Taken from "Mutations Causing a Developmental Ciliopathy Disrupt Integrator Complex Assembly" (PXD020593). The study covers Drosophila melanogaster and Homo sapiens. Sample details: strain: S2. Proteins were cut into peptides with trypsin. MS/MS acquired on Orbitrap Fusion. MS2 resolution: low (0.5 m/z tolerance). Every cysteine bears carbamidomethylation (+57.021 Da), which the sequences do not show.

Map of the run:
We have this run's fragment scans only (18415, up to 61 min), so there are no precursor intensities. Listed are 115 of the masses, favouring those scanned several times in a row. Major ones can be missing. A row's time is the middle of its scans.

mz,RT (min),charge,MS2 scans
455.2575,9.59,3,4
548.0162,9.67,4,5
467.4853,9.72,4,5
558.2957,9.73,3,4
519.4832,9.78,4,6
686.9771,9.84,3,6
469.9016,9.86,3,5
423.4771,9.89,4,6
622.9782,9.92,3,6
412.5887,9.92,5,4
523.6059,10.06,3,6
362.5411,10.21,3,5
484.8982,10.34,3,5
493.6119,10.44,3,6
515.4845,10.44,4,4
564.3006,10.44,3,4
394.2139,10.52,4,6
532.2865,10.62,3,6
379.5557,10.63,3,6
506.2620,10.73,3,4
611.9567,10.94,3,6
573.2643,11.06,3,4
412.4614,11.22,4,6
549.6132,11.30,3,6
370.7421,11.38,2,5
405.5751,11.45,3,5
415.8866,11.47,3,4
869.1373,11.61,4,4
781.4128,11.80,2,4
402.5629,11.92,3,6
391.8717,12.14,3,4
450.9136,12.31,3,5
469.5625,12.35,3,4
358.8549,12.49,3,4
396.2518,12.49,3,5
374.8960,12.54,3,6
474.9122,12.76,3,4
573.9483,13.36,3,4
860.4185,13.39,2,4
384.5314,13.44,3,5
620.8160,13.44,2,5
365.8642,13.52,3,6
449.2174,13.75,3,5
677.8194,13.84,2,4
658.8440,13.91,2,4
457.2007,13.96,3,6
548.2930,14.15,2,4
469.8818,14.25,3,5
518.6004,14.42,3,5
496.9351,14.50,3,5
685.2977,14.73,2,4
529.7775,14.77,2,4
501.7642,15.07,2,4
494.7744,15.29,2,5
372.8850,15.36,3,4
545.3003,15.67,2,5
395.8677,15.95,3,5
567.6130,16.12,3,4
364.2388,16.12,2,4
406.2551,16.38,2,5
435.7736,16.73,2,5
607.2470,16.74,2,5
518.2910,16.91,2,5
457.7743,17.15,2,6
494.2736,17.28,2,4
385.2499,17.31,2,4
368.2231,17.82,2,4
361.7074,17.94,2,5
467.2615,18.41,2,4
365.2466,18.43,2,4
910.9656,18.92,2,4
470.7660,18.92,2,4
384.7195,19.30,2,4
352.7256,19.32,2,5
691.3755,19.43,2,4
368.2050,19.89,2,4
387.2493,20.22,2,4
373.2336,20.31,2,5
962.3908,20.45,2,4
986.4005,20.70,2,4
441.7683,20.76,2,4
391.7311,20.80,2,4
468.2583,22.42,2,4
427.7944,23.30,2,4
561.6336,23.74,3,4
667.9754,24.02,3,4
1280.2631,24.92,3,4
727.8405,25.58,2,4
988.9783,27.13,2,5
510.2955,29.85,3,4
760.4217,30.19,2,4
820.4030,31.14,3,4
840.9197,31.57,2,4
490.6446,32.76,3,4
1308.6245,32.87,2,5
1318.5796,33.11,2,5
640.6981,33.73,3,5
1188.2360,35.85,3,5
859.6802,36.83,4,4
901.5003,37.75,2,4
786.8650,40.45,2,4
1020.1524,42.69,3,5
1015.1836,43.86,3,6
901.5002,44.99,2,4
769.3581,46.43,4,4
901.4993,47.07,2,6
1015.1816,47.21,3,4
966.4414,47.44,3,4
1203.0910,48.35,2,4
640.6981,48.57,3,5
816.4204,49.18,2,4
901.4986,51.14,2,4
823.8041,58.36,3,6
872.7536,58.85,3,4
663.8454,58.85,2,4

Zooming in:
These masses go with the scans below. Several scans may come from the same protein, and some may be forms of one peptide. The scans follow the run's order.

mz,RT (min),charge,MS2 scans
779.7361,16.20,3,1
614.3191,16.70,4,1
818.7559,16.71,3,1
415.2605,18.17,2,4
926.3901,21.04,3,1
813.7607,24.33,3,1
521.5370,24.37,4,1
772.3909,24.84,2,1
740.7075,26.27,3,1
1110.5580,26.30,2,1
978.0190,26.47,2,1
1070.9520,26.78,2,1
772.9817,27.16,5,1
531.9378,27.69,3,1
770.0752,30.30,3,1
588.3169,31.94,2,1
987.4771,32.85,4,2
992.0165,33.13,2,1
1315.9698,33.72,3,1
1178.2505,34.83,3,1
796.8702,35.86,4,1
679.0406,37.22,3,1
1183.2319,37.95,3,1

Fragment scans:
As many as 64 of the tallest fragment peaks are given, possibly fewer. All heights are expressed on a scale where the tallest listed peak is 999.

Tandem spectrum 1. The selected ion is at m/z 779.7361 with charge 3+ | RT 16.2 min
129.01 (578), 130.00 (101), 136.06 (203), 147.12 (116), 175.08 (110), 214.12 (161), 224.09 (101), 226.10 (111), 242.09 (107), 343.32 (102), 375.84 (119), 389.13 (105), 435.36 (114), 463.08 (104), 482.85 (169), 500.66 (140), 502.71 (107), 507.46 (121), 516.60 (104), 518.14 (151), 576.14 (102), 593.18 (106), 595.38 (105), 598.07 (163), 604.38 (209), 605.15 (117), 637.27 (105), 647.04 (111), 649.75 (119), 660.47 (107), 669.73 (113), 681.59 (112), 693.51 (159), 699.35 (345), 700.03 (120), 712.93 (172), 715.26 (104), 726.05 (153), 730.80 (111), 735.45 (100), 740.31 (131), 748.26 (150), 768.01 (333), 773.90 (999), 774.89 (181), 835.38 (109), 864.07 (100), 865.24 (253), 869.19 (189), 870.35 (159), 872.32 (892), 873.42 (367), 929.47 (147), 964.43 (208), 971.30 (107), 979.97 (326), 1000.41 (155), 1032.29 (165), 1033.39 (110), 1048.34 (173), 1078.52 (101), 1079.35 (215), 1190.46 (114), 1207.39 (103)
Likeliest peptide: QLHTLQNFQNLKPQEENQK, firm
Matched peaks: y1-H2O 129.01; y1 147.12; a2 214.12; b2-H2O 224.09; b2 242.09; y3 389.13; b4-NH3 463.08; y8++ 500.66; y4 518.14; b5 593.18; y5 647.04; b11-H2O++ 660.47; y17+++ 699.35; p-H2O+++ 773.90; b7 835.38; y7 872.32; y7 13C 873.42; y15++ 929.47; b8-H2O 964.43; y16++ 979.97; y8 1000.41; b17++ 1032.29; y17++ 1048.34

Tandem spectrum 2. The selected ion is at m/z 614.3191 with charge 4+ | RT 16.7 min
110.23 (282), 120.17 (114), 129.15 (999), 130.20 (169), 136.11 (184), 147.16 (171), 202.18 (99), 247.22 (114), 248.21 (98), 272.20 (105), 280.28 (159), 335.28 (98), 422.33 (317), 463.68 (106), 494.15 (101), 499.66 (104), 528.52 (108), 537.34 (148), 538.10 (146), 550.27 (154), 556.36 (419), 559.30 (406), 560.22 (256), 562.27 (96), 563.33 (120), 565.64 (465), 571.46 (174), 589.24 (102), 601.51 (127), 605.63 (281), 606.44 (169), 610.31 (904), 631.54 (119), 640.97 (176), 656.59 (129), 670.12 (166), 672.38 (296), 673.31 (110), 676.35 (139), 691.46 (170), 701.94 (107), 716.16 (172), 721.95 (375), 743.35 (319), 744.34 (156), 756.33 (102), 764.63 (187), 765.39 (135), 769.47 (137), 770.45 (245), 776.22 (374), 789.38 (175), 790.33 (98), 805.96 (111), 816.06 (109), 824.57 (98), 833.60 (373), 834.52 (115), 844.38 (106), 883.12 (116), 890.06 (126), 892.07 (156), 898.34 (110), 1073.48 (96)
Likeliest peptide: KYGVDLIHFTHANNTAIHSSTK, firm
Matched peaks: immonium H 110.23; immonium F 120.17; y1-H2O 129.15; immonium Y 136.11; y1 147.16; y5++ 280.28; y3 335.28; y4 422.33; y15+++ 556.36; y5 559.30; b5 563.33; y12++ 640.97; b11++ 656.59; y6 672.38; y6 13C 673.31; b6 676.35; y13++ 691.46; y20+++ 721.95; y7 743.35; y7 13C 744.34; y21+++ 776.22; b7 789.38; b7 13C 790.33; b14++ 805.96; y15++ 833.60; y8 844.38; b16-H2O++ 883.12; y16++ 890.06; b16++ 892.07

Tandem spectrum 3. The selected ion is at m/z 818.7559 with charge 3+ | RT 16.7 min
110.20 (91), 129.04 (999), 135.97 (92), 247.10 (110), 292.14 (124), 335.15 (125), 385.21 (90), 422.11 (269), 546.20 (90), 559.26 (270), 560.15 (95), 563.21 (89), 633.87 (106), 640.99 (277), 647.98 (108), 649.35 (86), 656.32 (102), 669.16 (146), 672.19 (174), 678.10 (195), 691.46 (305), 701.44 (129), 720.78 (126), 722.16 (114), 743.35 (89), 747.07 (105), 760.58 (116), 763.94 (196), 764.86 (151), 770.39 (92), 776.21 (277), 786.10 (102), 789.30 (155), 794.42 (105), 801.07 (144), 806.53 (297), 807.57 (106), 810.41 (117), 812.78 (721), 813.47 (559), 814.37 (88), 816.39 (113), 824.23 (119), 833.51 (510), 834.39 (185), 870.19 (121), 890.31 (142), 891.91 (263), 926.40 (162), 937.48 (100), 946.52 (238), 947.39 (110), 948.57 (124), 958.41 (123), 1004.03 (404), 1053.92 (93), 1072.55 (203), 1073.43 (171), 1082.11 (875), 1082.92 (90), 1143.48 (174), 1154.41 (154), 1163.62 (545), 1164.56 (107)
The same neutral mass as scan 2, in a different charge state and at about the same time. Recurring here: that scan's y4, y5, y6, y7, y12++, y13++, y15++ and y16++.
Likeliest peptide: KYGVDLIHFTHANNTAIHSSTK, firm
Matched peaks: y1-H2O 129.04; immonium Y 135.97; b2 292.14; y3 335.15; y4 422.11; b5-NH3 546.20; y5 559.26; y5 13C 560.15; b5 563.21; y12++ 640.99; b11++ 656.32; y6 672.19; y13++ 691.46; y7 743.35; b7 789.30; p-H2O+++ 812.78; y15++ 833.51; y16++ 890.31; b16++ 891.91; b8 926.40; y17++ 946.52; b17++ 948.57; y9 958.41; y18++ 1004.03; y19++ 1053.92; y10 1072.55; y20++ 1082.11; y11 1143.48; b21++ or y21-H2O++ 1154.41; y21++ 1163.62

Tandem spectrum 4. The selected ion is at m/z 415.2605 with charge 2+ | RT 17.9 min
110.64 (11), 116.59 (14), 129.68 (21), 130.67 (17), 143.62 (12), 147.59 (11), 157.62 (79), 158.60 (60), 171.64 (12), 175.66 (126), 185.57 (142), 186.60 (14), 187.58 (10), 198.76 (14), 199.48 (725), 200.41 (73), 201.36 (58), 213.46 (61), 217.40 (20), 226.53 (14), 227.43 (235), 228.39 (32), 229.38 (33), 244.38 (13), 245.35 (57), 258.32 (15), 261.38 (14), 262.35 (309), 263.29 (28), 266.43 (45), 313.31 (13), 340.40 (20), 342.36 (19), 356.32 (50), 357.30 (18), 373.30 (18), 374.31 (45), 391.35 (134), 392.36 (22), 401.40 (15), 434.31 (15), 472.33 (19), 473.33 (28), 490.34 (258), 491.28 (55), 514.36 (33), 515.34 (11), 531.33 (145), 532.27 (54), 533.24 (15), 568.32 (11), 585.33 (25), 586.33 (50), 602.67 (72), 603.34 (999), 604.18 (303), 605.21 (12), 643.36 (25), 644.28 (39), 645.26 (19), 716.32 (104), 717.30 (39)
Likeliest peptide: LILVESR, fair
Matched peaks: a2 199.48; b2 227.43; y2 262.35; b3 340.40; y3-NH3 374.31; y3 391.35; y3 13C 392.36; y4-NH3 473.33; y4 490.34; y4 13C 491.28; y5-NH3 586.33; y5 603.34; y5 13C 604.18; y6 716.32; y6 13C 717.30

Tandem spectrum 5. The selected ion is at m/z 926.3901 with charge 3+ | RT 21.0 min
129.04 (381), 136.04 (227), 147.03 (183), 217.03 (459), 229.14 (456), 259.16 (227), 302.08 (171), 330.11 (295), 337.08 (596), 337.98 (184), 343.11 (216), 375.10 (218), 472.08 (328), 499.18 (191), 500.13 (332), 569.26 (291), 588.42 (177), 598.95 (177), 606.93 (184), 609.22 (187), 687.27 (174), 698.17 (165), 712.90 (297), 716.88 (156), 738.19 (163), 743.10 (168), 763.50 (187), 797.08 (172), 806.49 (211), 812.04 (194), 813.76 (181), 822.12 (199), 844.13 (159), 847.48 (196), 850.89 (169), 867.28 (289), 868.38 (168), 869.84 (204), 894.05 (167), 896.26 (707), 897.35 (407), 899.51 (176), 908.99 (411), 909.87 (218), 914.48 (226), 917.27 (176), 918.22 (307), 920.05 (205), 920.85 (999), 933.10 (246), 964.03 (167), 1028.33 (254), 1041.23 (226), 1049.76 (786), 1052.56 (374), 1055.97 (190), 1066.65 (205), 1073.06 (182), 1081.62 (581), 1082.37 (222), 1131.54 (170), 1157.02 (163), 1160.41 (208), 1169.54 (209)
Likeliest peptide: IDNPESSAKVS[Phospho]DAEEEEEEYAVEK, tentative; alternatively IDNPESS[Phospho]AKVSDAEEEEEEYAVEK, speculative; alternatively IDNPES[Phospho]SAKVSDAEEEEEEYAVEK, speculative
Matched peaks for the first candidate: y1-H2O 129.04; immonium Y 136.04; y1 147.03; b2 229.14; y2-NH3 259.16; b3 343.11; y3 375.10; b9++ 472.08; b5 569.26; y5 609.22; b13++ 698.17; y6 738.19; b7 743.10; y7 867.28; y7 13C 868.38; p-H3PO4+++ 894.05; y15++ 918.22; y18-H2O++ 1052.56; y19-H3PO4++ 1055.97; y20++ 1169.54

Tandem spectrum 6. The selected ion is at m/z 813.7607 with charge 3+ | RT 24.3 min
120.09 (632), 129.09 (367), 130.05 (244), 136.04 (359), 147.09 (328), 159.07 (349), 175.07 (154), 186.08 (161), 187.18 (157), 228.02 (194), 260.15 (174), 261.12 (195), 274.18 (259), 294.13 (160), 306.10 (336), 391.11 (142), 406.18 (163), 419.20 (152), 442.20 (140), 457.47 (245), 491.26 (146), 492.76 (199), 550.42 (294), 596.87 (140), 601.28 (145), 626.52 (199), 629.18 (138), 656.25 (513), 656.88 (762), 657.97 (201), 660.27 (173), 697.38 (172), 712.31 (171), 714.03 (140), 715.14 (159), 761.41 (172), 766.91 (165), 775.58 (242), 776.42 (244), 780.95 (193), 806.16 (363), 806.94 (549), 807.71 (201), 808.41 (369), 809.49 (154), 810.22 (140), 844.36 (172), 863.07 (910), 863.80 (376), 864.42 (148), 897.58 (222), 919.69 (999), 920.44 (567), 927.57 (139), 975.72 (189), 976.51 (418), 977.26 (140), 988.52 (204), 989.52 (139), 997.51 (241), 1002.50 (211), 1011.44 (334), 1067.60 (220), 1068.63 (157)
Likeliest peptide: no confident match

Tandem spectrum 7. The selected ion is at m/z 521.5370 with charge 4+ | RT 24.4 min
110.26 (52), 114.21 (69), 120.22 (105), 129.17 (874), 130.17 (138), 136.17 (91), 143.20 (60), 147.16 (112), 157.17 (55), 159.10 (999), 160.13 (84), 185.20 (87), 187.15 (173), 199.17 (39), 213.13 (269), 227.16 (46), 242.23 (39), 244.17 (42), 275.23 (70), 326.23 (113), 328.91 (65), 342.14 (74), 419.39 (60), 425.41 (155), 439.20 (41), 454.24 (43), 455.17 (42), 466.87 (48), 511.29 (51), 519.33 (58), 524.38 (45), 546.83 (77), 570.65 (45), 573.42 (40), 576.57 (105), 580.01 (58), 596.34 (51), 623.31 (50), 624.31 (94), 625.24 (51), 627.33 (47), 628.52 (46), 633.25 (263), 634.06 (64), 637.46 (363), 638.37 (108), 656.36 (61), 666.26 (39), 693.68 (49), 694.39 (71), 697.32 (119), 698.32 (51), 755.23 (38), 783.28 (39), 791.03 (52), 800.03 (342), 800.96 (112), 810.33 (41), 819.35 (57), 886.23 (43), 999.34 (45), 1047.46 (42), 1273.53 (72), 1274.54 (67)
Likeliest peptide: SVGLKPDIPEDLYHMIKK, firm
Matched peaks: y1-H2O 129.17; immonium Y 136.17; y1 147.16; a2 159.10; b2 187.15; b3 244.17; y2 275.23; y5++ 328.91; y10+++ 425.41; b9++ 454.24; y7++ 466.87; y4 519.33; y8++ 524.38; b11++ or y14+++ 576.57; b12-NH3++ or b12-H2O++ 624.31; y16+++ or b12++ 633.25; y10++ 637.46; y5 656.36; b7 697.32; b7 13C 698.32; y13++ 800.03; y6 819.35; y8 1047.46; y10 1273.53; y10 13C 1274.54

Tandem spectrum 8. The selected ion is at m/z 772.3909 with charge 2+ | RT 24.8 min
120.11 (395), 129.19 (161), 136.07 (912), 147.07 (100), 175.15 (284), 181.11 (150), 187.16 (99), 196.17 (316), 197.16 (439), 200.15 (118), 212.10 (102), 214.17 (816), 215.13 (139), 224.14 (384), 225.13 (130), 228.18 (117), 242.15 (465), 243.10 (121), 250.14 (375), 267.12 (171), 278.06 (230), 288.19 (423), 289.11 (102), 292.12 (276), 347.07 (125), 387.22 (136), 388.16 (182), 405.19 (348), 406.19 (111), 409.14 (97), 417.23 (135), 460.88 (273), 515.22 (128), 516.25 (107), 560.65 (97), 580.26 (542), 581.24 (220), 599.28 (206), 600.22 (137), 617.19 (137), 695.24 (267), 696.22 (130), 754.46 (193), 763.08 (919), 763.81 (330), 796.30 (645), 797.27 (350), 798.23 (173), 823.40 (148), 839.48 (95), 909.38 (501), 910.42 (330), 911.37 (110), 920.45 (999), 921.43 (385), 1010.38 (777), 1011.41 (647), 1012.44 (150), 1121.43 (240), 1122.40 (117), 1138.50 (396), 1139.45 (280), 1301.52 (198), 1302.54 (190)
Likeliest peptide: NYSGSDPPPIDLIR, good
Matched peaks: immonium Y 136.07; y1 175.15; a2 250.14; b2 278.06; y2 288.19; b3-H2O 347.07; b4-NH3 405.19; b4-NH3 13C 406.19; y8++ 460.88; p-H2O++ 763.08; y7 823.40; y8 920.45; y8 13C 921.43; b10-H2O 1010.38

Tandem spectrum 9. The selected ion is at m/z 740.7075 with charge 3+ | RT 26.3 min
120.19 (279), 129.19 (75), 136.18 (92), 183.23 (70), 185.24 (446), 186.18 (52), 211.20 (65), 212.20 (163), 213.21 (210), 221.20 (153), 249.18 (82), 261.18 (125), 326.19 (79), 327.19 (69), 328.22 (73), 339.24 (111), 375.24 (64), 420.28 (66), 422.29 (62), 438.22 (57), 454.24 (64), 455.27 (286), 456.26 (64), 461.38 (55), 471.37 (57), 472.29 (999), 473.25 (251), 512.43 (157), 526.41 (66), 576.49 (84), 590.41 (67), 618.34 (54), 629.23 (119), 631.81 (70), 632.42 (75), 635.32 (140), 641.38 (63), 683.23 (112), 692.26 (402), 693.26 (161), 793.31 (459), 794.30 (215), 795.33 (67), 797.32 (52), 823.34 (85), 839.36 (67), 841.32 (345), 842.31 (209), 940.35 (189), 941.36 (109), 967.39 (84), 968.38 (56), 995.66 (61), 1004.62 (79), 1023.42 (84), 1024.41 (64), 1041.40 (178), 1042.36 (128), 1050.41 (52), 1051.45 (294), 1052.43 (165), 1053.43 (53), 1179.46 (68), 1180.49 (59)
Likeliest peptide: LVDAFHGTPLQTFTGYPNNK, firm
Matched peaks: immonium Y 136.18; a2 185.24; b2 213.21; y2 261.18; b3 328.22; y3 375.24; y4-H2O 454.24; y4 472.29; y4 13C 473.25; b10++ 526.41; b11++ 590.41; y5 635.32; b6 683.23; y6 692.26; y6 13C 693.26; y7 793.31; y7 13C 794.30; b8-H2O 823.34; b8 841.32; b8 13C 842.31; y8 940.35; y8 13C 941.36; y18++ 1004.62; y9-H2O 1023.42; y9 1041.40; y9 13C 1042.36; b10 1051.45; b10 13C 1052.43; b11 1179.46; b11 13C 1180.49

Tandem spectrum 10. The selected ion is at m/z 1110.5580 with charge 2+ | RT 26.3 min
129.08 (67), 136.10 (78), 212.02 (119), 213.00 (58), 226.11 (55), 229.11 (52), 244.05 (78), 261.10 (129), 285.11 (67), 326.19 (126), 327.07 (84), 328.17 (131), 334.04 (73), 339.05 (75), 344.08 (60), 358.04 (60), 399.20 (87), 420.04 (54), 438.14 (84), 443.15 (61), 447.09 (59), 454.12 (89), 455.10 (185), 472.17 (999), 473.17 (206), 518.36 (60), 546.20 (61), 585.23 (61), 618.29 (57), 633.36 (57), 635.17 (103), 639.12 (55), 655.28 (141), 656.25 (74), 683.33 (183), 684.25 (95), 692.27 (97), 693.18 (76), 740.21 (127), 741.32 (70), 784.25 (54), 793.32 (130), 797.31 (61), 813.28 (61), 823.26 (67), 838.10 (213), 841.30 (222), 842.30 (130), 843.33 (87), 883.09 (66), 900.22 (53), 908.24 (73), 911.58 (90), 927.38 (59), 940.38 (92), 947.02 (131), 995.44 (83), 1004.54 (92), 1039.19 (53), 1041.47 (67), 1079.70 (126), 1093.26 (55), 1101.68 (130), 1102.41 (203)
Same neutral mass as scan 9, in a different charge state and at about the same time. Recurring here: that scan's y2, y4, y5, y6, y7, y8, y9 and y18++.
Likeliest peptide: LVDAFHGTPLQTFTGYPNNK, firm
Matched peaks: y1-H2O 129.08; immonium Y 136.10; y2-NH3 244.05; y2 261.10; b3 328.17; y3-NH3 358.04; b4 399.20; y4-H2O 454.12; y4-NH3 455.10; y4 472.17; y4 13C 473.17; a5 518.36; b5 546.20; y10++ 585.23; y5-NH3 618.29; y5 635.17; a6 655.28; b6 683.33; b6 13C 684.25; y6 692.27; b7 740.21; b7 13C 741.32; y7 793.32; a8 813.28; b8-H2O 823.26; y15++ 838.10; b8 841.30; b8 13C 842.30; y16++ 911.58; y8 940.38; y17++ 947.02; y18-H2O++ 995.44; y18++ 1004.54; y9 1041.47; p-H2O++ 1101.68

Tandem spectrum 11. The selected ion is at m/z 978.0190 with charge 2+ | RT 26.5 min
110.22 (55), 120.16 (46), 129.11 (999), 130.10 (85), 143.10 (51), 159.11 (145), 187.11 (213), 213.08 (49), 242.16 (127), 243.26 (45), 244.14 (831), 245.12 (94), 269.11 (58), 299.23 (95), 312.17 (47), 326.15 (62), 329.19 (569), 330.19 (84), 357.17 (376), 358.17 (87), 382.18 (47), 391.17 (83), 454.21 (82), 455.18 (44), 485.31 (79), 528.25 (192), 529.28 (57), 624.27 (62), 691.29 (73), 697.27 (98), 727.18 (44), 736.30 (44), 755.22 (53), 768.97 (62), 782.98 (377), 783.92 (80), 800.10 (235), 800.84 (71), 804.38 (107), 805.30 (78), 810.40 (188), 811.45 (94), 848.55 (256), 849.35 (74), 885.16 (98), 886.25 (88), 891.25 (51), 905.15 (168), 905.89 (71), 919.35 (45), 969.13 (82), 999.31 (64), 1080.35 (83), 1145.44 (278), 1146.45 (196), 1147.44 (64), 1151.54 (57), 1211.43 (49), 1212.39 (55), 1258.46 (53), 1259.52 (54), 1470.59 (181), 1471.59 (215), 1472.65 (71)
Against scan 7, the neutral mass is about 128.10 Da lighter. Shared peaks include that scan's b2, b3, b7 and b9++. Moved by the same mass: that scan's y4 to 391.17 (y3 here), y5 to 528.25 (y4 here), y6 to 691.29 (y5 here), y8 to 919.35 (y7 here), y10 to 1145.44 (y9 here).
Likeliest peptide: SVGLKPDIPEDLYHMIK, firm
Matched peaks: immonium H 110.22; y1-H2O 129.11; a2 159.11; b2 187.11; y2-H2O 242.16; b3 244.14; a4 329.19; b4 357.17; b4 13C 358.17; y3 391.17; b9++ 454.21; b5 485.31; y4 528.25; y4 13C 529.28; y5 691.29; b7 697.27; b14++ 782.98; y13++ 800.10; y6 804.38; b8 810.40; b8 13C 811.45; b15++ 848.55; y15++ 885.16; b16++ 905.15; y7 919.35; p-H2O++ 969.13; y9 1145.44; y9 13C 1146.45; b11 1151.54; y10 1258.46; y12 1470.59

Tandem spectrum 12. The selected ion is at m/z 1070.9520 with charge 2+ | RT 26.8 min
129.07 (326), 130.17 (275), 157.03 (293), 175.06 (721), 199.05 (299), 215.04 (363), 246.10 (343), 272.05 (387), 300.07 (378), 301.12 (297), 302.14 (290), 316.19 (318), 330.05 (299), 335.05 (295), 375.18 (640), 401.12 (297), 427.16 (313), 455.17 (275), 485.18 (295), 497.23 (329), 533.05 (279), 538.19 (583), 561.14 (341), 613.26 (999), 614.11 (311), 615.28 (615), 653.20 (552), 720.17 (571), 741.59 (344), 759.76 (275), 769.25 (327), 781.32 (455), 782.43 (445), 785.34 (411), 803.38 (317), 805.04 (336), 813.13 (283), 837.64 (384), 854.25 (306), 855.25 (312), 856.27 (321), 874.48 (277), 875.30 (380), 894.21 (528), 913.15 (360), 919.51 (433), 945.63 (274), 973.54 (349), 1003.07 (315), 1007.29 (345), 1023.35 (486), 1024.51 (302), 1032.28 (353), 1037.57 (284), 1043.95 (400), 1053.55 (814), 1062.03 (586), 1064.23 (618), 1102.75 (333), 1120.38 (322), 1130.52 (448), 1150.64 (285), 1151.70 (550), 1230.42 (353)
Likeliest peptide: VDTEEDWDQELQDYEAR, firm
Matched peaks: y1-H2O 157.03; y1 175.06; b2 215.04; y2 246.10; b3 316.19; y3 375.18; b4-H2O 427.16; y4 538.19; y5 653.20; y6 781.32; b7 875.30; y8 1023.35; y8 13C 1024.51; p-H2O++ 1062.03

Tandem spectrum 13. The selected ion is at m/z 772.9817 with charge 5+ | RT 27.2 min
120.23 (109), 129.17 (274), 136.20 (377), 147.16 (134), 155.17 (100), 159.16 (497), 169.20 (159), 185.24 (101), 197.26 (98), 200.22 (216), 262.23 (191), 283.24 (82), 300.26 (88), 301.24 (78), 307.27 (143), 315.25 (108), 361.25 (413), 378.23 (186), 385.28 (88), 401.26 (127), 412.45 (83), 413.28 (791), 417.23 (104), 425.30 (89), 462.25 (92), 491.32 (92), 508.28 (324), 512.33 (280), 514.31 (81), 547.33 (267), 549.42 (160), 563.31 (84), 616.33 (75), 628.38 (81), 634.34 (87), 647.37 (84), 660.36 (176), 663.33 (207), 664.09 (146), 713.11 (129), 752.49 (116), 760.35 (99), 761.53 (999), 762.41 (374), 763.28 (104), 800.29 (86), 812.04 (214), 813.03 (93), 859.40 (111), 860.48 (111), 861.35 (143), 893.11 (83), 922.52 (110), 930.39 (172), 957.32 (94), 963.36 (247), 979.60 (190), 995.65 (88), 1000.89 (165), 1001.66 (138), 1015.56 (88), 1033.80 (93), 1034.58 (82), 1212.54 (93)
Likeliest peptide: GAADFTAQVIVLNHPGQIAN[Deamidated]GYTPVLDCHTAHIACK, fair
Matched peaks: immonium F 120.23; b2 129.17; immonium Y 136.20; y1 147.16; b3 200.22; y2 307.27; b4 315.25; y3-NH3 361.25; y3 378.23; b5 462.25; y4 491.32; y9++ 549.42; b6 563.31; b7-H2O 616.33; y5 628.38; b7 634.34; y12++ 713.11; y13++ 761.53; y14++ 812.04; b17++ 860.48; b9 861.35; y17++ 979.60; y10 1212.54

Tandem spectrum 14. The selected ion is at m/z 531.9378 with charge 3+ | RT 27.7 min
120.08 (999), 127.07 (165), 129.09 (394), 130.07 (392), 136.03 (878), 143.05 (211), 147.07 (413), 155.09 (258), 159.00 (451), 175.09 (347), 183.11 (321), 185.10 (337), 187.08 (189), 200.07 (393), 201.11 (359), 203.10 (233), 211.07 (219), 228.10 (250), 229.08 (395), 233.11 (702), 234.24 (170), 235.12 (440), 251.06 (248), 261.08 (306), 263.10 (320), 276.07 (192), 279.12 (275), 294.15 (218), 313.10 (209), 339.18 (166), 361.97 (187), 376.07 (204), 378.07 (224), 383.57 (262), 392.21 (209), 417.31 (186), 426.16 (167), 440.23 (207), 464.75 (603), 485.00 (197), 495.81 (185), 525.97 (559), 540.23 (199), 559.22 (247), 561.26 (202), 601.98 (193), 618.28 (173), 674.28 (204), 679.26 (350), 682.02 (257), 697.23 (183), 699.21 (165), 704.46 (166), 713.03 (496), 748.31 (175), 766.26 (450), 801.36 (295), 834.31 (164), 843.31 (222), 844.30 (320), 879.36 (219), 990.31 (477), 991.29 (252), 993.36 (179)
Likeliest peptide: LDYVIFDEAHMLK, firm
Matched peaks: immonium F 120.08; y1-H2O 129.09; immonium Y 136.03; y1 147.07; b2-H2O 211.07; b2 229.08; b6++ 376.07; b3 392.21; y8++ 495.81; p-H2O+++ 525.97; y10++ 601.98; y7 843.31; y8 990.31; y8 13C 991.29

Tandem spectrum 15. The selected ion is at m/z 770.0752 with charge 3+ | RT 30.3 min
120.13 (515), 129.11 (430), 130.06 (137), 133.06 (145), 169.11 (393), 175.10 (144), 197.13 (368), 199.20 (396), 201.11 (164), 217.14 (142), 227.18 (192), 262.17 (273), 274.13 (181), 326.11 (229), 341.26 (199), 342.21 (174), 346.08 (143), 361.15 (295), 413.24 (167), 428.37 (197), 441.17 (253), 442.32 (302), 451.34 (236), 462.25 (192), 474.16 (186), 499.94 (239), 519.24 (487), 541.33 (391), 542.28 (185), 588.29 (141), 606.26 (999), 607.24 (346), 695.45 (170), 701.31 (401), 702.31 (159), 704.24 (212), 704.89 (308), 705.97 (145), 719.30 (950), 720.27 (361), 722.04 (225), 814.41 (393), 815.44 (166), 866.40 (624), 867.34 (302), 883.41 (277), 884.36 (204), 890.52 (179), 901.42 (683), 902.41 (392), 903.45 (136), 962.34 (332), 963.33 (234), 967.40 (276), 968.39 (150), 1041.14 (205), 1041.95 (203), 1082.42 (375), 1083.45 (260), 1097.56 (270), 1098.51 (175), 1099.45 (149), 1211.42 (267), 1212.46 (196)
Likeliest peptide: KVISLCISPVEDTFLSGSLDK, firm
Matched peaks: immonium F 120.13; y1-H2O 129.11; y2 or b5-H2O++ 262.17; b3 341.26; b8++ 451.34; y4 462.25; b9++ 499.94; y5 519.24; b5 541.33; b5 13C 542.28; y6-H2O 588.29; y6 606.26; y6 13C 607.24; y13-H2O++ 695.45; b6 701.31; y13++ 704.24; y7 719.30; y7 13C 720.27; b13++ 722.04; b7 814.41; b7 13C 815.44; y8 866.40; y8 13C 867.34; b8-H2O 883.41; b8 901.42; b8 13C 902.41; y9 967.40; y9 13C 968.39; y19++ 1041.14; y10 1082.42; y10 13C 1083.45; b10 1097.56; b10 13C 1098.51; y11 1211.42; y11 13C 1212.46

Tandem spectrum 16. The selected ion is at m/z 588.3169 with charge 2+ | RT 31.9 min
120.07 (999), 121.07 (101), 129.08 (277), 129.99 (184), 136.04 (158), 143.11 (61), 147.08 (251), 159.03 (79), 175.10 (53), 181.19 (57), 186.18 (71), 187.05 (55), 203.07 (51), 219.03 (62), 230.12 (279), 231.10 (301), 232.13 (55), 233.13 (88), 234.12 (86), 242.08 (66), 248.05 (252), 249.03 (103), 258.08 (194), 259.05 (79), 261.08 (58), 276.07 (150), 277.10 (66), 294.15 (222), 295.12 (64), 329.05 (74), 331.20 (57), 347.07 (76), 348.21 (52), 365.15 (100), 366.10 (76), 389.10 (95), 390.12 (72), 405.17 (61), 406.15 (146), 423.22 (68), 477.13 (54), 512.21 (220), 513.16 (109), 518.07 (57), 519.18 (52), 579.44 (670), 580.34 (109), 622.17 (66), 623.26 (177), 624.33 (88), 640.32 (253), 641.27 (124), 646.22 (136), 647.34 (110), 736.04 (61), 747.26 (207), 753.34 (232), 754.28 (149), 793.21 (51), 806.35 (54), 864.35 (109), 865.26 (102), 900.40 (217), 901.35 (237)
Likeliest peptide: QFFLQFAFK, firm
Matched peaks: immonium F 120.07; y1-H2O 129.08; y1 147.08; a2 248.05; b2-H2O 258.08; b2 276.07; y2 294.15; y3-H2O 347.07; y3 365.15; b3-H2O 405.17; b3-NH3 406.15; b3 423.22; y4 512.21; p-H2O++ 579.44; y5-NH3 623.26; y5-NH3 13C 624.33; y5 640.32; y5 13C 641.27; b5-H2O 646.22; y6 753.34; b7-H2O 864.35; y7 900.40

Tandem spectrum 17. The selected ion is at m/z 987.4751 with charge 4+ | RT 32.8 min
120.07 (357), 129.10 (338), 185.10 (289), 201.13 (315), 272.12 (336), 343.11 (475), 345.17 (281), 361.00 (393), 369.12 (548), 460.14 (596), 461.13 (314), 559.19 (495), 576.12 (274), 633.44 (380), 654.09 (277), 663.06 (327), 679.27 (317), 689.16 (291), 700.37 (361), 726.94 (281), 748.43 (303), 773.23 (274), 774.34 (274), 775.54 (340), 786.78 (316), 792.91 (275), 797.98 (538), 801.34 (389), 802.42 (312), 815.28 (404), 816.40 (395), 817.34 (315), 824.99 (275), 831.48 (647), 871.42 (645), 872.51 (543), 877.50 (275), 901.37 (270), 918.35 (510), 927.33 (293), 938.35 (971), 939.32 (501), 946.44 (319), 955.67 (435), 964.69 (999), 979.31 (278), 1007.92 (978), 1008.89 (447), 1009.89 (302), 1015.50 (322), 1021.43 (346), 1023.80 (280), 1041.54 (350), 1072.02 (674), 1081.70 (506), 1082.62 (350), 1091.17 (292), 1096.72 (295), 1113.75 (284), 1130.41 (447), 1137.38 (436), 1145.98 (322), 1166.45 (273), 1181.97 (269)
Likeliest peptide: VTCVVVDISKDDPEVQ[Deamidated]FSWFVDDVEVHTAQTQPR, fair; alternatively VTCVVVDISKDDPEVQFSWFVDDVEVHTAQTQPR as its M+1 isotope, speculative
Matched peaks for the first candidate: immonium F 120.07; b2 201.13; y2 272.12; b3-H2O 343.11; b3 361.00; b4 460.14; b5 559.19; y11++ 633.44; y6 700.37; y13++ 748.43; b7 773.23; y7 801.34; y8 938.35; y8 13C 939.32; y17++ 1007.92; y18++ 1081.70; y29+++ 1130.41; y19++ 1145.98; y10 1166.45

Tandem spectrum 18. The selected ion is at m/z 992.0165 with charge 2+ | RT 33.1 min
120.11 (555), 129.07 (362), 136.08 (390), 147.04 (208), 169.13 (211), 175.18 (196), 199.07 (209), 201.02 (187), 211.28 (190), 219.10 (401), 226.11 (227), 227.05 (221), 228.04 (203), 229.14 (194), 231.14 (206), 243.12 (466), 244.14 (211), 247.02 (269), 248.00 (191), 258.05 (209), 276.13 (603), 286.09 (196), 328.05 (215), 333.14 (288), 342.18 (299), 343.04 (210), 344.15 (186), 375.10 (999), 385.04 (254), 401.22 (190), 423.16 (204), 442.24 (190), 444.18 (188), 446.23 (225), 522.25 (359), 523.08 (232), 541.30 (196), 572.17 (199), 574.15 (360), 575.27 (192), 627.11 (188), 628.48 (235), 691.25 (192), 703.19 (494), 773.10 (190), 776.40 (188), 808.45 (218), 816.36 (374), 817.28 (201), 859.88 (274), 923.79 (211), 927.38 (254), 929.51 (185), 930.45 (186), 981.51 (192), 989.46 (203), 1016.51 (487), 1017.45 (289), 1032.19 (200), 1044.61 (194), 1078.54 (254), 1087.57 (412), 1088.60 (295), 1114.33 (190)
Likeliest peptide: VFQFMNEASLIELQSVK, firm
Matched peaks: immonium F 120.11; y1-H2O 129.07; y1 147.04; a2 219.10; b2 247.02; y3 333.14; b3 375.10; y4-NH3 444.18; b4 522.25; y5 574.15; y6 703.19; y7 816.36; y7 13C 817.28; y8 929.51; y9 1016.51; y9 13C 1017.45; y10 1087.57; y10 13C 1088.60

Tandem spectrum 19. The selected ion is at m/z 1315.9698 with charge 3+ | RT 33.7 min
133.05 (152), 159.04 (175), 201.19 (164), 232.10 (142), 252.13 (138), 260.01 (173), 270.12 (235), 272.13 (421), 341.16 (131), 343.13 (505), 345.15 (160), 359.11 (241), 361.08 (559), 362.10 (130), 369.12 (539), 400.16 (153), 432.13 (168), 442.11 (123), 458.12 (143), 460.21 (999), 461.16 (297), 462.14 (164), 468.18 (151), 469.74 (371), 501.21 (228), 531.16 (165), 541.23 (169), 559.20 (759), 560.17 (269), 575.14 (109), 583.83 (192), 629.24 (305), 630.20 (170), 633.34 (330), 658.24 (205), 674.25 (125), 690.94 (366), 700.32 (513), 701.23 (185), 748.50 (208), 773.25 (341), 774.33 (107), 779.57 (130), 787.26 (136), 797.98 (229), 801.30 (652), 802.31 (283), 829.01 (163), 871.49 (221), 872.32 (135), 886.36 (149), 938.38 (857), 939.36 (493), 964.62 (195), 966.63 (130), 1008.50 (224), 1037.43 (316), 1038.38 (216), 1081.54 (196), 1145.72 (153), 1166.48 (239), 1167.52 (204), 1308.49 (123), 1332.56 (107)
Likeliest peptide: VTCVVVDISKDDPEVQFSWFVDDVEVHTAQTQPR, firm
Matched peaks: immonium W 159.04; y2 272.13; b3-H2O 343.13; b3 361.08; b3 13C 362.10; y3 400.16; a4 432.13; b4-H2O 442.11; b4 460.21; b4 13C 461.16; y8++ 469.74; y4 501.21; b5-H2O 541.23; b5 559.20; b5 13C 560.17; y10++ 583.83; y5 629.24; y11++ 633.34; b6 658.24; y12++ 690.94; y6 700.32; y6 13C 701.23; y13++ 748.50; b7 773.25; b7 13C 774.33; b14++ 779.57; y14++ 797.98; y7 801.30; y7 13C 802.31; b15++ 829.01; y15++ 871.49; b8 886.36; y8 938.38; y8 13C 939.36; y16++ 964.62; b17++ 966.63; y9 1037.43; y9 13C 1038.38; y18++ 1081.54; y19++ 1145.72; y10 1166.48; y10 13C 1167.52; y22++ 1308.49; b23-NH3++ or b23-H2O++ 1332.56

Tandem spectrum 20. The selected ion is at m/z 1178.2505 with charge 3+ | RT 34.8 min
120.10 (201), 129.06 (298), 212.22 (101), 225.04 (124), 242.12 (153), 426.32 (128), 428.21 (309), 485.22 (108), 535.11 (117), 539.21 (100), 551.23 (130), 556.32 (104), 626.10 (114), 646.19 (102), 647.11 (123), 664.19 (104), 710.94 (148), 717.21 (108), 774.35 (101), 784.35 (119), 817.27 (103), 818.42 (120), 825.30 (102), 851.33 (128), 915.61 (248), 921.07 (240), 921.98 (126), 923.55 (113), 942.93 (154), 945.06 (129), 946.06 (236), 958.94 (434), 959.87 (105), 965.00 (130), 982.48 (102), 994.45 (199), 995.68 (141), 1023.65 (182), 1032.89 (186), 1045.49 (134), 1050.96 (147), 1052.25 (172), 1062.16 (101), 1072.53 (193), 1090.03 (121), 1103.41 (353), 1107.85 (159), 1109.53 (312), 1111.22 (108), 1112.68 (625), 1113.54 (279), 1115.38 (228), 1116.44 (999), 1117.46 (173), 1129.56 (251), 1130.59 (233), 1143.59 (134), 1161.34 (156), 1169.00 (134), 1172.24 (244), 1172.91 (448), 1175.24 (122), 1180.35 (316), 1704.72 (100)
Likeliest peptide: KLADQCTGLQGFLIFHSFGGGTGSGFTSLLMER, good
Matched peaks: immonium F 120.10; b2-NH3 225.04; b2 242.12; b4 428.21; b5-NH3 539.21; b5 556.32; b7 817.27; b16++ 915.61; y18++ 921.07; b17++ 958.94; y19++ 994.45; b18-H2O++ 1023.65; b18++ 1032.89; y20++ 1050.96; b20++ 1090.03; y21++ 1107.85; b21-NH3++ or b21-H2O++ 1109.53; b10 1115.38; b22++ 1169.00

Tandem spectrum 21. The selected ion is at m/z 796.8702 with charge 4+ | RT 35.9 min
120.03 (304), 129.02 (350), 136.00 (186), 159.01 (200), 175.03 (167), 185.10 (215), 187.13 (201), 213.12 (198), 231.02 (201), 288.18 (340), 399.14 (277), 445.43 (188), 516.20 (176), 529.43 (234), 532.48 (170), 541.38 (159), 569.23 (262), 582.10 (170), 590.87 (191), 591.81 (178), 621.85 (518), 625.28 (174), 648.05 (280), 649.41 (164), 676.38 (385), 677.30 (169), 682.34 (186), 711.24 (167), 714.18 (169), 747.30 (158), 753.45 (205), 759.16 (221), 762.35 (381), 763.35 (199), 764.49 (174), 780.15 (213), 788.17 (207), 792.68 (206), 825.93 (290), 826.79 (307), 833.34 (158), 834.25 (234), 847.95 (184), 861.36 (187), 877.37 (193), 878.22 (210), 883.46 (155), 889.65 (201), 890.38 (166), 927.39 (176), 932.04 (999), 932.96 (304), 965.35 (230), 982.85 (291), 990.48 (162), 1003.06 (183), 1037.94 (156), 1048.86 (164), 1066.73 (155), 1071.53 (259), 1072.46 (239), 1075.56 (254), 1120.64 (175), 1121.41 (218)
Likeliest peptide: KADTIFTEEGETPDWLTEMIDHYTWR, firm
Matched peaks: immonium F 120.03; immonium Y 136.00; immonium W 159.01; y1 175.03; b4-NH3 399.14; b5 529.43; y14+++ 621.85; y4 625.28; b6 676.38; b6 13C 677.30; y5 762.35; y5 13C 763.35; p-H2O++++ 792.68; y12++ 825.93; b15++ 861.36; y6 877.37; y13++ 883.46; y14++ 932.04; y15++ 982.85; y7 990.48; y17++ or b10-NH3 1075.56; y8 1121.41

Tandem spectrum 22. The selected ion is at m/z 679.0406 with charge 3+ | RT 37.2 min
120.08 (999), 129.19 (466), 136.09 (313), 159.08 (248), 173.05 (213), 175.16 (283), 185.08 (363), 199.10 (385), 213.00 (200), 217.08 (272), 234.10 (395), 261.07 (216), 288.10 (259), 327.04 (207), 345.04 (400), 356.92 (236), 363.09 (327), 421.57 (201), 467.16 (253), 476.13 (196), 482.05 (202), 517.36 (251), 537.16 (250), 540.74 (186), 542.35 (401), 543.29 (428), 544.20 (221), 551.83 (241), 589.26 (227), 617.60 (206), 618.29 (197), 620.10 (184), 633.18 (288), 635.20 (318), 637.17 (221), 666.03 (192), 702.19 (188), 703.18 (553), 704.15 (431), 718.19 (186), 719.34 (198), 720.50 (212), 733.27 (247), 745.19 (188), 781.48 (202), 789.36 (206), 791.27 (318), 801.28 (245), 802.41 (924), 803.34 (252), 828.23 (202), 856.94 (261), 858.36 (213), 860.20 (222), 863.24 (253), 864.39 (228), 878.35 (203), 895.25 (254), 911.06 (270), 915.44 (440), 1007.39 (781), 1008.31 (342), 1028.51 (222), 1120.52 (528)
Likeliest peptide: TRDFLSASELLVNLLESK, firm
Matched peaks: immonium F 120.08; y2 234.10; a3 345.04; y3 363.09; y4 476.13; b10-H2O++ 551.83; y5 589.26; b5 633.18; b6-H2O or y13++ 702.19; y6 703.18; b7 791.27; y7 802.41; y7 13C 803.34; b8 878.35; y8 915.44; b9 1007.39; b9 13C 1008.31; y9 1028.51; b10 1120.52

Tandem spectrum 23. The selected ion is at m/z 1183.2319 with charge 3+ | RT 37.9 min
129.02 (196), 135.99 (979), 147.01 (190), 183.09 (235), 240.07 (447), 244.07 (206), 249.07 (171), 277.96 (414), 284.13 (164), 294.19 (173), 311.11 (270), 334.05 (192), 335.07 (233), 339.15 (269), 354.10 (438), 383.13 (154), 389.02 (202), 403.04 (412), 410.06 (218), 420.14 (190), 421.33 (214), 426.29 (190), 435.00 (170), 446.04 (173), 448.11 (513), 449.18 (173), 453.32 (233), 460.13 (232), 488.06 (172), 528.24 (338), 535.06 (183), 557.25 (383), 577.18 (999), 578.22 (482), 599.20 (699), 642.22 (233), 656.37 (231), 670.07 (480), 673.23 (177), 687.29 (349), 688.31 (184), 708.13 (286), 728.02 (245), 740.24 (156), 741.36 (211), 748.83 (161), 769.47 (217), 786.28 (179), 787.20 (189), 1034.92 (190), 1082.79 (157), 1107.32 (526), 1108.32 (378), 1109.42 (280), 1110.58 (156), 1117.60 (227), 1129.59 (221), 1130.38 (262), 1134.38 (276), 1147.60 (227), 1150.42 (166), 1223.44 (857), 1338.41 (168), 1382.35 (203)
Likeliest peptide: IGYNPAAVAFVPISGWHGDNMLEPSTN[Deamidated]MPWFK, speculative; alternatively IGYNPAAVAFVPISGWHGDN[Deamidated]MLEPSTNMPWFK, speculative
Matched peaks for the first candidate: y1-H2O 129.02; immonium Y 135.99; y1 147.01; y2 294.19; b3 334.05; b4 448.11; b4 13C 449.18; y4 577.18; y4 13C 578.22; b6-NH3 599.20; b7 687.29; b7 13C 688.31; y5 708.13; y12++ 741.36; b8 786.28; y21++ 1223.44

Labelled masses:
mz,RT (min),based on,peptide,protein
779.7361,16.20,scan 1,QLHTLQNFQNLKPQEENQK,Isha
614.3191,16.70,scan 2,KYGVDLIHFTHANNTAIHSSTK,Wdr82
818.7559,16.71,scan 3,KYGVDLIHFTHANNTAIHSSTK,Wdr82
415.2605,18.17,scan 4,LILVESR (uncertain),"RpS13, if the peptide is right"
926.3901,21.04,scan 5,IDNPESSAKVS[Phospho]DAEEEEEEYAVEK (site uncertain),Su(var)205
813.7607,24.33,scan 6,unknown,-
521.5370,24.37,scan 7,SVGLKPDIPEDLYHMIKK,RpS13
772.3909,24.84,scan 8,NYSGSDPPPIDLIR,TH1
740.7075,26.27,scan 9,LVDAFHGTPLQTFTGYPNNK,Wdr82
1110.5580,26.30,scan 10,LVDAFHGTPLQTFTGYPNNK,Wdr82
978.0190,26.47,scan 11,SVGLKPDIPEDLYHMIK,RpS13
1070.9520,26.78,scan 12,VDTEEDWDQELQDYEAR,Isha
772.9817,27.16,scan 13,GAADFTAQVIVLNHPGQIAN[Deamidated]GYTPVLDCHTAHIACK (uncertain),"eEF1alpha1 (or a close relative), if the peptide is right"
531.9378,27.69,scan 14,LDYVIFDEAHMLK,Etl1
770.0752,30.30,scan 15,KVISLCISPVEDTFLSGSLDK,Wdr82
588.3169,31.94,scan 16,QFFLQFAFK,Sf3a2
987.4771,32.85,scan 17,VTCVVVDISKDDPEVQ[Deamidated]FSWFVDDVEVHTAQTQPR (modification uncertain),-
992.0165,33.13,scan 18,VFQFMNEASLIELQSVK,Etl1
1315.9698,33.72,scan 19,VTCVVVDISKDDPEVQFSWFVDDVEVHTAQTQPR,-
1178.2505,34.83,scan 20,KLADQCTGLQGFLIFHSFGGGTGSGFTSLLMER,alphaTub84D (or a close relative)
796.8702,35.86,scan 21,KADTIFTEEGETPDWLTEMIDHYTWR,TH1
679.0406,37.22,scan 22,TRDFLSASELLVNLLESK,Nup75
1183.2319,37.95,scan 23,IGYNPAAVAFVPISGWHGDNMLEPSTN[Deamidated]MPWFK (only a guess),"eEF1alpha1, if the peptide is right"

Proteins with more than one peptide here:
- Scans 1 and 12: 2 peptides of Insulator su(Hw) mRNA adaptor, isoform B (Isha, A8DYK5). These scans cover residues 313-331 and 1160-1176 of its 1306 residues.
- Scans 2, 3, 9, 10 and 15: 3 peptides of WD repeat-containing protein 82 (Wdr82, Q9VLN1). These scans cover residues 65-86, 111-131 and 222-241 of its 317 residues.
- Scans 7 and 11: 2 peptides of Small ribosomal subunit protein uS15 (RpS13, Q03334). These scans cover residues 77-94 of its 151 residues. Scan 4 may belong here too.
- Scans 8 and 21: 2 peptides of Negative elongation factor D (TH1, Q24134). These scans cover residues 119-144 and 303-316 of its 578 residues.
- Scans 14 and 18: 2 peptides of SWI/SNF-related matrix-associated actin-dependent regulator of chromatin subfamily A containing DEAD/H box 1 homolog (Etl1, Q9VL72). These scans cover residues 187-203 and 416-428 of its 844 residues.